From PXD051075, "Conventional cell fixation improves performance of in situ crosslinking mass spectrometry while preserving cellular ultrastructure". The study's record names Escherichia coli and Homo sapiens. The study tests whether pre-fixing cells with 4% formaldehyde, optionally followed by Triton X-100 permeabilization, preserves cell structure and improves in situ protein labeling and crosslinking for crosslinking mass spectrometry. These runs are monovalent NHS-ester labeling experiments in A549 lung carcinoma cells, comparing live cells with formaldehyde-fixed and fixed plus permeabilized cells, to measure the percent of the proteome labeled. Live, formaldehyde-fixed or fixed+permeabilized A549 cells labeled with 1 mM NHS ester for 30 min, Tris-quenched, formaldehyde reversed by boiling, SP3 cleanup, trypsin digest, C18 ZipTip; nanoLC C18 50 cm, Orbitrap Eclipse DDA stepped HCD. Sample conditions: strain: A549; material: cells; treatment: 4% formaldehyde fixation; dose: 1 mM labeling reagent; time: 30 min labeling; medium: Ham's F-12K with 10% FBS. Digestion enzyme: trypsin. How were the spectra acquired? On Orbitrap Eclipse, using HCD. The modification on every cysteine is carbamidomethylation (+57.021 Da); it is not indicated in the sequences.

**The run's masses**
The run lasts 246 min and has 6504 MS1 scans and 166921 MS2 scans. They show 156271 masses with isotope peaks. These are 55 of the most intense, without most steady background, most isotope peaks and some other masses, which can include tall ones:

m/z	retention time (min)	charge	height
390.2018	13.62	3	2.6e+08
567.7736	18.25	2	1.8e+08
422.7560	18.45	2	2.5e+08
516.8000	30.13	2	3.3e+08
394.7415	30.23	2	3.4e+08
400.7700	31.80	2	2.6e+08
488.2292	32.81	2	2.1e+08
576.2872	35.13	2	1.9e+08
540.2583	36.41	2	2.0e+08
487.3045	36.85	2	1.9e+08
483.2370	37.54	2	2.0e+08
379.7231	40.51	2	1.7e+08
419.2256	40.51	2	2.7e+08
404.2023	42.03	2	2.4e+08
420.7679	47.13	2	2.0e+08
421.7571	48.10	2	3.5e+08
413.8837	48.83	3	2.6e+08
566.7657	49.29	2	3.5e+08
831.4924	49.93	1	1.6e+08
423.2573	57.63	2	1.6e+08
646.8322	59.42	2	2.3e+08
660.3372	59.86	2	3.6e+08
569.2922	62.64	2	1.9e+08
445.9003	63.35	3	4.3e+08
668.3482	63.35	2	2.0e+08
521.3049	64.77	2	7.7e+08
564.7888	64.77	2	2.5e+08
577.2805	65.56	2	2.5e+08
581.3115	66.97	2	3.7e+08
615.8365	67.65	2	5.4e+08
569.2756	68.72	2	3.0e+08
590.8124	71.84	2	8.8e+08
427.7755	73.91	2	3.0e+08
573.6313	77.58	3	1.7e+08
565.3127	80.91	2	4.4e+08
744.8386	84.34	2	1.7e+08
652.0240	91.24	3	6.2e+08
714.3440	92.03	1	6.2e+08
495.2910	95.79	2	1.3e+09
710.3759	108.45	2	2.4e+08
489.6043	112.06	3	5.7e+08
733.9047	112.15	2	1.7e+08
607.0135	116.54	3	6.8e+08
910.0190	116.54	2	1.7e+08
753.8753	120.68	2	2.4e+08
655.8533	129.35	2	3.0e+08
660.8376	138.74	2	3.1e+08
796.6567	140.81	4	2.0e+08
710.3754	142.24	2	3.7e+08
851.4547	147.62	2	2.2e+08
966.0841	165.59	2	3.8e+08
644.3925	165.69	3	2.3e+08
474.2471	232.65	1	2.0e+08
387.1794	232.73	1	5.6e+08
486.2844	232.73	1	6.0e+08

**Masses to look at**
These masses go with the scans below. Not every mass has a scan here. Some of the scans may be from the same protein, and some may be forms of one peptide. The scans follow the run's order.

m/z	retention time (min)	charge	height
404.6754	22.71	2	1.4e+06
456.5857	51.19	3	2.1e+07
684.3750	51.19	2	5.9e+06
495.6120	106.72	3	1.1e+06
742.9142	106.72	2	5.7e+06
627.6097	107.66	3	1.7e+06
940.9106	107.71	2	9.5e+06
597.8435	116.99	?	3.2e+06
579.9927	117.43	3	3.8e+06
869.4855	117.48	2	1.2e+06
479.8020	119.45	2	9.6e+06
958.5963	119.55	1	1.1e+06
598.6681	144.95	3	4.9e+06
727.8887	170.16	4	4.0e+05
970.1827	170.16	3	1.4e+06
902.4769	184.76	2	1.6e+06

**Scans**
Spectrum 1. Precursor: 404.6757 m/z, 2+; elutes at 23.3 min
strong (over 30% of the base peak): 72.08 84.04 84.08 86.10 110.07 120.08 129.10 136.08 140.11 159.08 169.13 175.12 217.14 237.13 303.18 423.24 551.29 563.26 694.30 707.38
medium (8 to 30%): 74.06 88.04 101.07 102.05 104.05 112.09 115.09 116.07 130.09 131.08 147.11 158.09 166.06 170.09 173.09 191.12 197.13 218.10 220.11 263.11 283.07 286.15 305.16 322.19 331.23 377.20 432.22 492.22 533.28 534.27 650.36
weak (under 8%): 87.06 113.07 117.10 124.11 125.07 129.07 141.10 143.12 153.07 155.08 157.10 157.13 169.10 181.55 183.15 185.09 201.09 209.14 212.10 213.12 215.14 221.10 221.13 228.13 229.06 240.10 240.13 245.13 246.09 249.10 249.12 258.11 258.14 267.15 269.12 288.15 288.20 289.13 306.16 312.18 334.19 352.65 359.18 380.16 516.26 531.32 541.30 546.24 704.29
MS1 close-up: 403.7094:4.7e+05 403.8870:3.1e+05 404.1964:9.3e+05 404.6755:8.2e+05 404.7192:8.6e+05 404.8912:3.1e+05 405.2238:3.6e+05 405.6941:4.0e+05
Peak labels:
y1 +R	175.12
y2 +M	306.16
y3 +A	377.20
y4 +D	492.22
y5 +A	563.26
y6 +M	694.30
b2 +NM	246.09
y1-NH3	158.09
y5-NH3	546.24
b2-NH3	229.06
a1	87.06
a2	218.10
a3	289.13
internal-ADA	258.11
Imm-D	88.04
Imm-M	104.05
Imm-R-NH3	112.09
Interpretation: NMADAMR (99%)
Likely also present: TGVQTFR (2+), giving b2 159.08, b3 258.14, y2 322.19, y3 423.24, y4 551.29, y5 650.36, y6 707.38

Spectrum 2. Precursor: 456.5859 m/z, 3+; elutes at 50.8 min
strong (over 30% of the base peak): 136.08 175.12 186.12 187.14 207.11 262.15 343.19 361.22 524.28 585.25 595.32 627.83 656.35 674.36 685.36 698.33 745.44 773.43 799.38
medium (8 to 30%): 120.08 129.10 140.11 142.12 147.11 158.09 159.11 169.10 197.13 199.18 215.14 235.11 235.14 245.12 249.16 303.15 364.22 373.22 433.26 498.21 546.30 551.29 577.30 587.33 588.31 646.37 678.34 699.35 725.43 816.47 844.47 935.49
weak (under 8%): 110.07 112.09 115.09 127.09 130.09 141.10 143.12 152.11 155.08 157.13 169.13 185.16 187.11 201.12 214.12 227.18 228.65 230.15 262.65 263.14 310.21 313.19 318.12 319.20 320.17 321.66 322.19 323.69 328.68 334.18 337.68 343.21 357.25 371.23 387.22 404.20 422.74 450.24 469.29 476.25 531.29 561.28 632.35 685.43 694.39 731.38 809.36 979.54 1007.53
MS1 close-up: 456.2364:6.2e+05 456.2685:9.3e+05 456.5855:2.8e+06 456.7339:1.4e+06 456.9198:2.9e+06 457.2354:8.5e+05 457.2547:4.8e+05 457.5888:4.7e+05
Peak labels:
y1 +R	175.12
y2 +S	262.15
y3 +V	361.22
y4 +Y	524.28
y4 2+	262.65
y5 +A	595.32
y6 +V	694.39
y9 +PGS	935.49
y10 2+ +R	546.30
y11 2+ +Y	627.83
b3 +LYR	433.26
b5 +PG	587.33
b6 +S	674.36
b6 2+	337.68
b7 +V	773.43
b7 2+	387.22
b8 +A	844.47
b8 2+	422.74
b9 +Y	1007.53
y1-NH3	158.09
y2-NH3	245.12
y3-H2O	343.21
b6-H2O	656.35
b6-H2O 2+	328.68
b11-H2O 2+	588.31
a2	249.16
a6	646.37
a7	745.44
a8	816.47
a9	979.54
internal-PG-CO	127.09
internal-PG	155.08
internal-SV-CO	159.11
internal-SV-H2O	169.10
internal-SV	187.11
internal-AY-CO	207.11
internal-AY	235.11
internal-YV-CO	235.14
internal-YV	263.14
internal-YR	320.17
internal-VAY	334.18
Imm-R-NH3	112.09
Imm-Y	136.08
Interpretation: LYRPGSVAYVSR (99%)
Likely also present: LTISYCR (2+), giving b2 215.14, y3 498.21, y4 585.25, y5 698.33, y6 799.38

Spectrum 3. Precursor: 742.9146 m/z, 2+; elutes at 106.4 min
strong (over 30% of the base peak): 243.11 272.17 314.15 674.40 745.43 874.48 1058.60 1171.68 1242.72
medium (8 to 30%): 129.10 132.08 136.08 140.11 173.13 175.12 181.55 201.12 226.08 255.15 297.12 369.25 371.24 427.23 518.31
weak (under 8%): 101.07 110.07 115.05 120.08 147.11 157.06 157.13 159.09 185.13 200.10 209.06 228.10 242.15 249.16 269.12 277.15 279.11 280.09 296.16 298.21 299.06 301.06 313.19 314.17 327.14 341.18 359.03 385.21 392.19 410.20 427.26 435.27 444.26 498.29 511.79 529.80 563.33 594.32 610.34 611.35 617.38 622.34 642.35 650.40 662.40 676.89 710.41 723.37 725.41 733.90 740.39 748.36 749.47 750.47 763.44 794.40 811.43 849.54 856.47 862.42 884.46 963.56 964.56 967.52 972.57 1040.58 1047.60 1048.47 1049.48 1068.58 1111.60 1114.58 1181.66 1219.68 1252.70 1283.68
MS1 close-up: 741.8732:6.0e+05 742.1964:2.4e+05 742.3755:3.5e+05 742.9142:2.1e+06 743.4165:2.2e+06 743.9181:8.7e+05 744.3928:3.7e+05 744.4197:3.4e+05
Peak labels:
y1 +R	175.12
y2 +P	272.17
y3 +V	371.24
y4 +F	518.31
y5 +V	617.38
y6 +G	674.40
y7 +A	745.43
y8 +E	874.48
y9 +K(+56.03)	1058.60
y9 2+	529.80
y10 +L	1171.68
y11 +A	1242.72
b2 +NQ	243.11
b3 +A	314.15
b4 +L	427.23
b5 +K(+56.03)	611.35
b6 +E	740.39
b7 +A	811.43
b9 +GV	967.52
b10 +F	1114.58
y2-NH3	255.15
y8-H2O	856.47
y9-H2O	1040.58
y12-H2O 2+	676.89
b2-NH3	226.08
b3-NH3	297.12
b4-NH3	410.20
b5-NH3	594.32
b6-NH3	723.37
b7-NH3	794.40
precursor-H2O 2+	733.90
internal-AL-CO	157.13
internal-AL	185.13
internal-QA	200.10
internal-K(+56.03)E-H2O	296.16
internal-LK(+56.03)	298.21
internal-QAL	313.19
internal-K(+56.03)E	314.17
internal-ALK(+56.03)	369.25
internal-K(+56.03)EA	385.21
internal-LK(+56.03)E	427.26
internal-ALK(+56.03)E	498.29
Imm-Q	101.07
Imm-F	120.08
Interpretation: NQALK(+56.03)EAGVFVPR (90%)

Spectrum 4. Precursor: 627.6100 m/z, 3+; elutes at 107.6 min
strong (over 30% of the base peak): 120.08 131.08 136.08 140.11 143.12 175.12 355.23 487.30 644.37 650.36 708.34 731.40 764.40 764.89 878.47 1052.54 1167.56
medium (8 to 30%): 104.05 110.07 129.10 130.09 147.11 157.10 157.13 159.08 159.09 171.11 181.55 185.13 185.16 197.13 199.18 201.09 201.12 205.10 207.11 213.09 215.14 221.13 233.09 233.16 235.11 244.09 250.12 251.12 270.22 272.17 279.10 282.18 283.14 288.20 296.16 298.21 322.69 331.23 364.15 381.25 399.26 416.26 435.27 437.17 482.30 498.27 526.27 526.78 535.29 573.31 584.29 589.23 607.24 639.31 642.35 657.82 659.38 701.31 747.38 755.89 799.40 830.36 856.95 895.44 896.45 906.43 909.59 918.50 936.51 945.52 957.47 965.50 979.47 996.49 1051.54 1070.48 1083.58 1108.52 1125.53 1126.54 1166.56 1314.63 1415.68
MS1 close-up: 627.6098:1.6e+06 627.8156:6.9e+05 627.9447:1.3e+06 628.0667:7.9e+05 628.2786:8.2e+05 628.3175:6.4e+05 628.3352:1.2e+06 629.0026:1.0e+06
Peak labels:
y1 +R	175.12
y2 +I	288.20
y3 +Q	416.26
y4 +A	487.30
y5 +Y	650.36
y6 +N	764.40
y7 +M	895.44
y8 +T	996.49
y9 +E	1125.53
b2 +SA	159.08
b4 +YD	437.17
y6-NH3	747.38
y8-NH3	979.47
b6-H2O	607.24
a2	131.08
Imm-M	104.05
Imm-Y	136.08
Interpretation: SAYDSTMETMNYAQIR (99%)

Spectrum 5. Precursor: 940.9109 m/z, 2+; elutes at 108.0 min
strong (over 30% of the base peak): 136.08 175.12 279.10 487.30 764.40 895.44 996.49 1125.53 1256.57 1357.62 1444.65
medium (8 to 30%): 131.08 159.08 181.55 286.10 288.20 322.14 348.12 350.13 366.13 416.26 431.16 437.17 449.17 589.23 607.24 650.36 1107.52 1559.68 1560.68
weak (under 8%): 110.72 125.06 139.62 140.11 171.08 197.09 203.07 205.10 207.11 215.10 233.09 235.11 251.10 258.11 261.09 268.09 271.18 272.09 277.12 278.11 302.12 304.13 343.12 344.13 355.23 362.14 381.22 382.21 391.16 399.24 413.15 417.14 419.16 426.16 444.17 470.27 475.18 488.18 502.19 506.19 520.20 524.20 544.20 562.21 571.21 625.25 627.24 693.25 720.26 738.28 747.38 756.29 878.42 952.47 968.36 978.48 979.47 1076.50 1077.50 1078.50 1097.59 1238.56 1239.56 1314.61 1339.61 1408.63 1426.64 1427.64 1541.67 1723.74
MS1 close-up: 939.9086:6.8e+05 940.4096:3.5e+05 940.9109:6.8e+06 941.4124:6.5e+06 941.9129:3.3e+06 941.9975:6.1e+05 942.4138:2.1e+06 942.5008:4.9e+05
Same neutral mass as scan 4, in a different charge state and at about the same time. Recurring here: scan 4's y2, y3, y4, y5, y6, y7, y8 and y9.
Peak labels:
y1 +R	175.12
y2 +I	288.20
y3 +Q	416.26
y4 +A	487.30
y5 +Y	650.36
y6 +N	764.40
y7 +M	895.44
y8 +T	996.49
y9 +E	1125.53
y10 +M	1256.57
y11 +T	1357.62
y12 +S	1444.65
y13 +D	1559.68
b2 +SA	159.08
b3 +Y	322.14
b4 +D	437.17
b5 +S	524.20
b6 +T	625.25
b7 +M	756.29
y2-NH3	271.18
y3-NH3	399.24
y4-NH3	470.27
y6-NH3	747.38
y7-NH3	878.42
y8-H2O	978.48
y8-NH3	979.47
y9-H2O	1107.52
y10-H2O	1238.56
y10-NH3	1239.56
y11-H2O	1339.61
y12-H2O	1426.64
y12-NH3	1427.64
y13-H2O	1541.67
b3-H2O	304.13
b4-H2O	419.16
b5-H2O	506.19
b6-H2O	607.24
b7-H2O	738.28
b9-H2O	968.36
a2	131.08
internal-DS	203.07
internal-TM-CO	205.10
internal-AY-CO	207.11
internal-TM	233.09
internal-AY	235.11
internal-YD-CO	251.10
internal-ME	261.09
internal-NY	278.11
internal-YD	279.10
internal-TME-H2O	344.13
internal-YDS-H2O	348.12
internal-AYD	350.13
internal-TME	362.14
internal-YDS	366.13
internal-STME	449.17
Imm-Y	136.08
y13 isotope	1560.68
Interpretation: SAYDSTMETMNYAQIR (99%)

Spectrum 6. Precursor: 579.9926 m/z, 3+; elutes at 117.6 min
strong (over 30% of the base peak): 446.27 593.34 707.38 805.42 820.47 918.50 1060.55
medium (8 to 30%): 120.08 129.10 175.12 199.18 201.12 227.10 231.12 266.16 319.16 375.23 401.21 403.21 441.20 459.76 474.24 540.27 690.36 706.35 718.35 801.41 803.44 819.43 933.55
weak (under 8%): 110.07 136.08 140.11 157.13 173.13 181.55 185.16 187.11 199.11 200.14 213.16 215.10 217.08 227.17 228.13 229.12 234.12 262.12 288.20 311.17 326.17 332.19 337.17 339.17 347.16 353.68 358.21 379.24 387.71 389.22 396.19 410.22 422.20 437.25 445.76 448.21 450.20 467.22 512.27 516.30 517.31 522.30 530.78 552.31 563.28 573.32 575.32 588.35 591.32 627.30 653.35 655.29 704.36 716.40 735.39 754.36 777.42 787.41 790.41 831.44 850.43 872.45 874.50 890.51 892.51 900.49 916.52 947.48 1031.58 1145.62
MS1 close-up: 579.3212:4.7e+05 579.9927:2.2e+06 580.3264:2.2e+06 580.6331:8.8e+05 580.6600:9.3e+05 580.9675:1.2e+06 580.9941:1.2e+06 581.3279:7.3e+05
Peak labels:
y1 +R	175.12
y2 +L	288.20
y3 +S	375.23
y4 +A	446.27
y5 +F	593.34
y6 +N	707.38
y7 +I	820.47
y8 +L	933.55
b2 +KH	266.16
b5 +PEV	591.32
b6 +D	706.35
b6 2+	353.68
b7 +V	805.42
b7 2+	403.21
b8 +L	918.50
b8 2+	459.76
b9 +I	1031.58
b9 2+	516.30
b10 +N	1145.62
b10 2+	573.32
y3-NH3	358.21
y6-NH3	690.36
y7-NH3	803.44
y8-NH3	916.52
b4-H2O	474.24
b7-H2O	787.41
b8-H2O	900.49
a7	777.42
a8	890.51
internal-SL-CO	173.13
internal-VL-CO	185.16
internal-VD-CO	187.11
internal-PE-CO	199.11
internal-LI-CO	199.18
internal-IN-CO	200.14
internal-SL	201.12
internal-VL	213.16
internal-VD	215.10
internal-PE	227.10
internal-LI	227.17
internal-IN	228.13
internal-EV	229.12
internal-NF-CO	234.12
internal-NF	262.12
internal-PEV	326.17
internal-PEVD	441.20
internal-PEVDV	540.27
internal-PEVDVL	653.35
Imm-H	110.07
Imm-F	120.08
Interpretation: KHPEVDVLINFASLR (99%)
Likely also present: FMQTFVLAPEGSVANK (3+), giving y3 332.19, y6 575.32, b5 655.29, y7 704.36, b6 754.36, y8 801.41, y9 872.45

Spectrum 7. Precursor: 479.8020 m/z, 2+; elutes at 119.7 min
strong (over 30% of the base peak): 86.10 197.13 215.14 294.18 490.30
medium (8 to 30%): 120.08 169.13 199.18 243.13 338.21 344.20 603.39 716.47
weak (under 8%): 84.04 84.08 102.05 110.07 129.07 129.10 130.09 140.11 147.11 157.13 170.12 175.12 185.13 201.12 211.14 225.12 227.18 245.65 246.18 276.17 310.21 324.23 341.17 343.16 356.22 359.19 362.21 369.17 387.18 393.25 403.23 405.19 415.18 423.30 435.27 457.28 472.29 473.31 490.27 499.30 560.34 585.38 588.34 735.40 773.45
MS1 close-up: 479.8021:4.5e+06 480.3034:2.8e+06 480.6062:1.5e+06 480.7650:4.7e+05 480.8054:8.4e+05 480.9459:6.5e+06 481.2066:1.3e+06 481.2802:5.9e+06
Peak labels:
y1 +K	147.11
y2 +F	294.18
y3 +V	393.25
y4 +P	490.30
y4 2+	245.65
y5 +I	603.39
y6 +L	716.47
b2 +EI	243.13
b3 +L	356.22
y1-H2O	129.10
y1-NH3	130.09
y2-H2O	276.17
y4-H2O	472.29
b2-H2O	225.12
b3-H2O	338.21
a1	102.05
a2	215.14
internal-PV-CO	169.13
internal-PV	197.13
internal-IL-CO	199.18
internal-IP	211.14
internal-IL	227.18
internal-IPV	310.21
internal-LIP	324.23
internal-PVF	344.20
internal-LIPV	423.30
internal-IPVF	457.28
Imm-E-H2O	84.04
Imm-K-NH3	84.08
Imm-L/I	86.10
Imm-F	120.08
Interpretation: EILIPVFK (99%)

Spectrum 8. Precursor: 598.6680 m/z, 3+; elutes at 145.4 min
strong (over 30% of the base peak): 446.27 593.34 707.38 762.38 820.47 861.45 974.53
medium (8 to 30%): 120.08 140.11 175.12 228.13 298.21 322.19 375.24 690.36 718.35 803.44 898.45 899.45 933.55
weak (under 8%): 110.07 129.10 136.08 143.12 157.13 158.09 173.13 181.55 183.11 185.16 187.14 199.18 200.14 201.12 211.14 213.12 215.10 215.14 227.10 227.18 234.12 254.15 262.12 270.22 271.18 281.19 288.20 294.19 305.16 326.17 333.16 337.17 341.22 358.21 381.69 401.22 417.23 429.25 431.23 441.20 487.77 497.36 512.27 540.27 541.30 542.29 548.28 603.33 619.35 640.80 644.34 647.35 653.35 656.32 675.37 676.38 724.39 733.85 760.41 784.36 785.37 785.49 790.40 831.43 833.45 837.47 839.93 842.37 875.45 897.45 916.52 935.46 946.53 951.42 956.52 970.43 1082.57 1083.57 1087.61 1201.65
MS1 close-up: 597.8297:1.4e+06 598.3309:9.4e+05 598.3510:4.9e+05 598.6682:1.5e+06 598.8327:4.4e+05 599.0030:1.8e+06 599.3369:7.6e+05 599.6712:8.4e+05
Relative to scan 6, the neutral mass is about 56.03 Da heavier. Shared peaks include that scan's y1, y2, y3, y4, y5, y6, y7 and y8. Shifted by that mass, divided by the ion's charge: scan 6's b2 to 322.19, b5 to 647.35, b6 to 762.38, b6 2+ to 381.69, b7 to 861.45.
Peak labels:
y1 +R	175.12
y2 +L	288.20
y3 +S	375.24
y4 +A	446.27
y5 +F	593.34
y6 +N	707.38
y7 +I	820.47
y8 +L	933.55
b2 +K(+56.03)H	322.19
b4 +PE	548.28
b5 +V	647.35
b6 +D	762.38
b6 2+	381.69
b7 +V	861.45
b7 2+	431.23
b8 +L	974.53
b8 2+	487.77
b9 +I	1087.61
b10 +N	1201.65
y1-NH3	158.09
y2-NH3	271.18
y3-NH3	358.21
y4-NH3	429.25
y6-NH3	690.36
y7-NH3	803.44
y8-NH3	916.52
b2-NH3	305.16
b8-H2O	956.52
a1	157.13
a2	294.19
a5	619.35
a7	833.45
a8	946.53
internal-SL-CO	173.13
internal-SL-H2O	183.11
internal-LI-CO	199.18
internal-IN-CO	200.14
internal-SL	201.12
internal-VD	215.10
internal-PE	227.10
internal-LI	227.18
internal-IN	228.13
internal-NF-CO	234.12
internal-NF	262.12
internal-PEV	326.17
internal-NFA	333.16
internal-LIN	341.22
internal-PEVD	441.20
internal-PEVDV	540.27
internal-PEVDVL	653.35
Imm-H	110.07
Imm-F	120.08
Interpretation: K(+56.03)HPEVDVLINFASLR (85%)

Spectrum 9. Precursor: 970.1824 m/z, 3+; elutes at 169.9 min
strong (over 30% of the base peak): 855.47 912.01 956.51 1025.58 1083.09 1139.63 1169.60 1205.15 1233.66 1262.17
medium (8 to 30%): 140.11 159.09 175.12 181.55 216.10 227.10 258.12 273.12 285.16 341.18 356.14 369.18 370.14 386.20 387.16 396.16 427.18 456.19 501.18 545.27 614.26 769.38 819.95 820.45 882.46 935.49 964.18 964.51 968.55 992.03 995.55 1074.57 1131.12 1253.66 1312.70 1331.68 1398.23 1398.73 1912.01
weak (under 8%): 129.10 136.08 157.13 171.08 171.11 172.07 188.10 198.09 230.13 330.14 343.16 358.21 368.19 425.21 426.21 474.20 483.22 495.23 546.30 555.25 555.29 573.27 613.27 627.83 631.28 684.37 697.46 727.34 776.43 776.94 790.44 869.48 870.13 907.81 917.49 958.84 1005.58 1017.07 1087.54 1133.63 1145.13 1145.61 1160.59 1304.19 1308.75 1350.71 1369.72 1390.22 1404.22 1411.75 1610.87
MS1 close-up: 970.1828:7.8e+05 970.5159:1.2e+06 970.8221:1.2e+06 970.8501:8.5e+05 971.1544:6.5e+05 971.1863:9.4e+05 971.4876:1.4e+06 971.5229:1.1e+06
Compared with scan 2, the neutral mass is about 1540.79 Da heavier. Shared peaks include that scan's y1, y9, y10 2+ and y11 2+.
Peak labels:
y1 +R	175.12
y9	935.49
y10 2+ +R	546.30
y11 2+ +Y	627.83
y12 2+ +L	684.37
y13 2+ +K(+56.03)	776.43
y14 2+ +S	819.95
y15 2+ +A	855.47
y16 2+ +L	912.01
y17 2+ +I	968.55
y18 2+ +N	1025.58
y19 2+ +D	1083.09
y20 2+ +L	1139.63
y21 2+ +M	1205.15
y22 2+ +G	1233.66
y23 2+ +G	1262.17
y24 2+ +T	1312.70
y25 2+ +N	1369.72
y26 2+ +G	1398.23
b2 +IG	171.11
b3 +N	285.16
b4 +T	386.20
b7 +GGM	631.28
y10-NH3	1074.57
y12-NH3	1350.71
y18-NH3 2+	1017.07
y20-NH3 2+	1131.12
y23-NH3 2+	1253.66
y24-NH3 2+	1304.19
b4-H2O	368.19
b4-NH3	369.18
b5-H2O	425.21
b6-NH3	483.22
b7-H2O	613.27
b7-NH3	614.26
b8-NH3	727.34
a4	358.21
precursor-H2O 3+	964.18
precursor-NH3 3+	964.51
internal-GN	172.07
internal-NT-CO	188.10
internal-NT-H2O	198.09
internal-NT	216.10
internal-GNT	273.12
internal-GNTG	330.14
internal-PGSV	341.18
internal-LDN	343.16
internal-MLDN	474.20
Imm-Y	136.08
y13 2+ isotope	776.94
y14 2+ isotope	820.45
y26 2+ isotope	1398.73
Interpretation: IGNTGGMLDNILASK(+56.03)LYRPGSVAYVSR (90%)

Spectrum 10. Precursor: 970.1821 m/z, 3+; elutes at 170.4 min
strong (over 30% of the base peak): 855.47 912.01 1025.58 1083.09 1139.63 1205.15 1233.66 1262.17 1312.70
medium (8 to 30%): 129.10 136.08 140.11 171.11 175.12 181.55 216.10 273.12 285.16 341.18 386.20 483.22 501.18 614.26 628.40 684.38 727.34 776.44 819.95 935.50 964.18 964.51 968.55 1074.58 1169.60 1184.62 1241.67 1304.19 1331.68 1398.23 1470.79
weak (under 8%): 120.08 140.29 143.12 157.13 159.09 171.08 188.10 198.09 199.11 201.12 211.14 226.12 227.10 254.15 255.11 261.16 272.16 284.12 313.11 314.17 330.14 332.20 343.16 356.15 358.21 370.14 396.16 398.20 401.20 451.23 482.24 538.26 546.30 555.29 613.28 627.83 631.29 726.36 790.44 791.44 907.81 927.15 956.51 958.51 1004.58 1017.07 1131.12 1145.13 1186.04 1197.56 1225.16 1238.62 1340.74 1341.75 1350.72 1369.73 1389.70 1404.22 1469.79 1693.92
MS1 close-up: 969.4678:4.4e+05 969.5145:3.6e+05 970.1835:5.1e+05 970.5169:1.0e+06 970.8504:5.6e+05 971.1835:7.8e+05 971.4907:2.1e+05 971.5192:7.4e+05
Same precursor as scan 9. Shared peaks include scan 9's y19 2+, y20 2+, y21 2+, y22 2+, y23 2+, y24 2+, y25 2+ and y26 2+.
Peak labels:
y1 +R	175.12
y9	935.50
y10 2+ +R	546.30
y11 2+ +Y	627.83
y12 2+ +L	684.38
y13 2+ +K(+56.03)	776.44
y14 2+ +S	819.95
y15 2+ +A	855.47
y16 2+ +L	912.01
y17 2+ +I	968.55
y18 2+ +N	1025.58
y19 2+ +D	1083.09
y20 2+ +L	1139.63
y21 2+ +M	1205.15
y22 2+ +G	1233.66
y23 2+ +G	1262.17
y24 2+ +T	1312.70
y25 2+ +N	1369.73
y26 2+ +G	1398.23
b2 +IG	171.11
b3 +N	285.16
b4 +T	386.20
b7 +GGM	631.29
y12-NH3	1350.72
y18-NH3 2+	1017.07
y20-NH3 2+	1131.12
y22-NH3 2+	1225.16
y24-NH3 2+	1304.19
b6-H2O	482.24
b6-NH3	483.22
b7-H2O	613.28
b7-NH3	614.26
b8-H2O	726.36
b8-NH3	727.34
b23-NH3 2+	1184.62
a2	143.12
a4	358.21
precursor-H2O 3+	964.18
precursor-NH3 3+	964.51
internal-NT-CO	188.10
internal-NT-H2O	198.09
internal-NT	216.10
internal-SK(+56.03)-H2O	254.15
internal-GNT-H2O	255.11
internal-SK(+56.03)	272.16
internal-GNT	273.12
internal-GNTG	330.14
internal-PGSV	341.18
internal-LDN	343.16
Imm-Y	136.08
Interpretation: IGNTGGMLDNILASK(+56.03)LYRPGSVAYVSR (90%)

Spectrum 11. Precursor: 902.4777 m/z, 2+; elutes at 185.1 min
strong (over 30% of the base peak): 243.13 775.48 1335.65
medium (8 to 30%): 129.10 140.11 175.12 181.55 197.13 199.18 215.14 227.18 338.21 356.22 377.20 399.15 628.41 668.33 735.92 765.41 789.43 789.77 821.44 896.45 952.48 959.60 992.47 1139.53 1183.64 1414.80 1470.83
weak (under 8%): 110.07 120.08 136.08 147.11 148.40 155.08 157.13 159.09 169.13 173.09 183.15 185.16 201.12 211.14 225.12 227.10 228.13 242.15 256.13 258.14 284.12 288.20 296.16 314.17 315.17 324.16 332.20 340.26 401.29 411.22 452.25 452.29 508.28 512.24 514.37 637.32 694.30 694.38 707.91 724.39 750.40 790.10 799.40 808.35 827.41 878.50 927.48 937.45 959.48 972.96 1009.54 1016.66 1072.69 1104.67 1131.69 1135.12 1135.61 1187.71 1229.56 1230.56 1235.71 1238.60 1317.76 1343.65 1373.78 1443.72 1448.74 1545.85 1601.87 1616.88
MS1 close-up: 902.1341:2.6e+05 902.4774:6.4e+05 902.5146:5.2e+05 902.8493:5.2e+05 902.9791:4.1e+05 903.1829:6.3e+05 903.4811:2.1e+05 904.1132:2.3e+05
Compared with scan 7, the neutral mass is about 845.35 Da heavier. The peaks in common include that scan's b2 and b3. Moved by the same mass, divided by the ion's charge: scan 7's y1 to 992.47 (y8 here), y2 to 1139.53 (y9 here), y3 to 1238.60 (y10 here), y4 to 1335.65 (y11 here), y4 2+ to 668.33 (y11 2+ here).
Peak labels:
y1 +R	175.12
y3 +AM	377.20
y6 +MAD	694.30
y7 +N	808.35
y8 +K(+56.03)	992.47
y9 +F	1139.53
y10 +V	1238.60
y11 +P	1335.65
y11 2+	668.33
y12 +I	1448.74
b2 +EI	243.13
b3 +L	356.22
b2-H2O	225.12
b3-H2O	338.21
a2	215.14
internal-ILI	340.26
Imm-F	120.08
Interpretation: EILIPVFK(+56.03)NMADAMR (90%)

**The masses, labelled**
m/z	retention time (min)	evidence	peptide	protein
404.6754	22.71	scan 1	NMADAMR	ACLY
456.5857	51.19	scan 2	LYRPGSVAYVSR	ACLY
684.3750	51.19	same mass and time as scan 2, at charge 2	LYRPGSVAYVSR	ACLY
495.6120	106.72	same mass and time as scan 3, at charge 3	NQALK(+56.03)EAGVFVPR	ACLY
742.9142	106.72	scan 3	NQALK(+56.03)EAGVFVPR	ACLY
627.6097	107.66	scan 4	SAYDSTMETMNYAQIR	ACLY
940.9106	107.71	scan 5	SAYDSTMETMNYAQIR	ACLY
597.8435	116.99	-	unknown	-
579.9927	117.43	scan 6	KHPEVDVLINFASLR	ACLY
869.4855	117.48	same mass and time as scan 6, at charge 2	KHPEVDVLINFASLR	ACLY
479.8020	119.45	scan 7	EILIPVFK	ACLY
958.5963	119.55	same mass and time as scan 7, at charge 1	EILIPVFK	ACLY
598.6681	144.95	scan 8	K(+56.03)HPEVDVLINFASLR	ACLY
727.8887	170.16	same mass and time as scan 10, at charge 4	IGNTGGMLDNILASK(+56.03)LYRPGSVAYVSR	ACLY
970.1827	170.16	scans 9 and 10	IGNTGGMLDNILASK(+56.03)LYRPGSVAYVSR	ACLY
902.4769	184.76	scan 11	EILIPVFK(+56.03)NMADAMR	ACLY

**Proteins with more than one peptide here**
- Scans 1, 2, 3, 4, 5, 6, 7, 8, 9, 10 and 11: 8 peptides of ATP-citrate synthase (ACLY, P53396). These scans cover residues 547-592, 636-662 and 776-788 of its 1101 residues.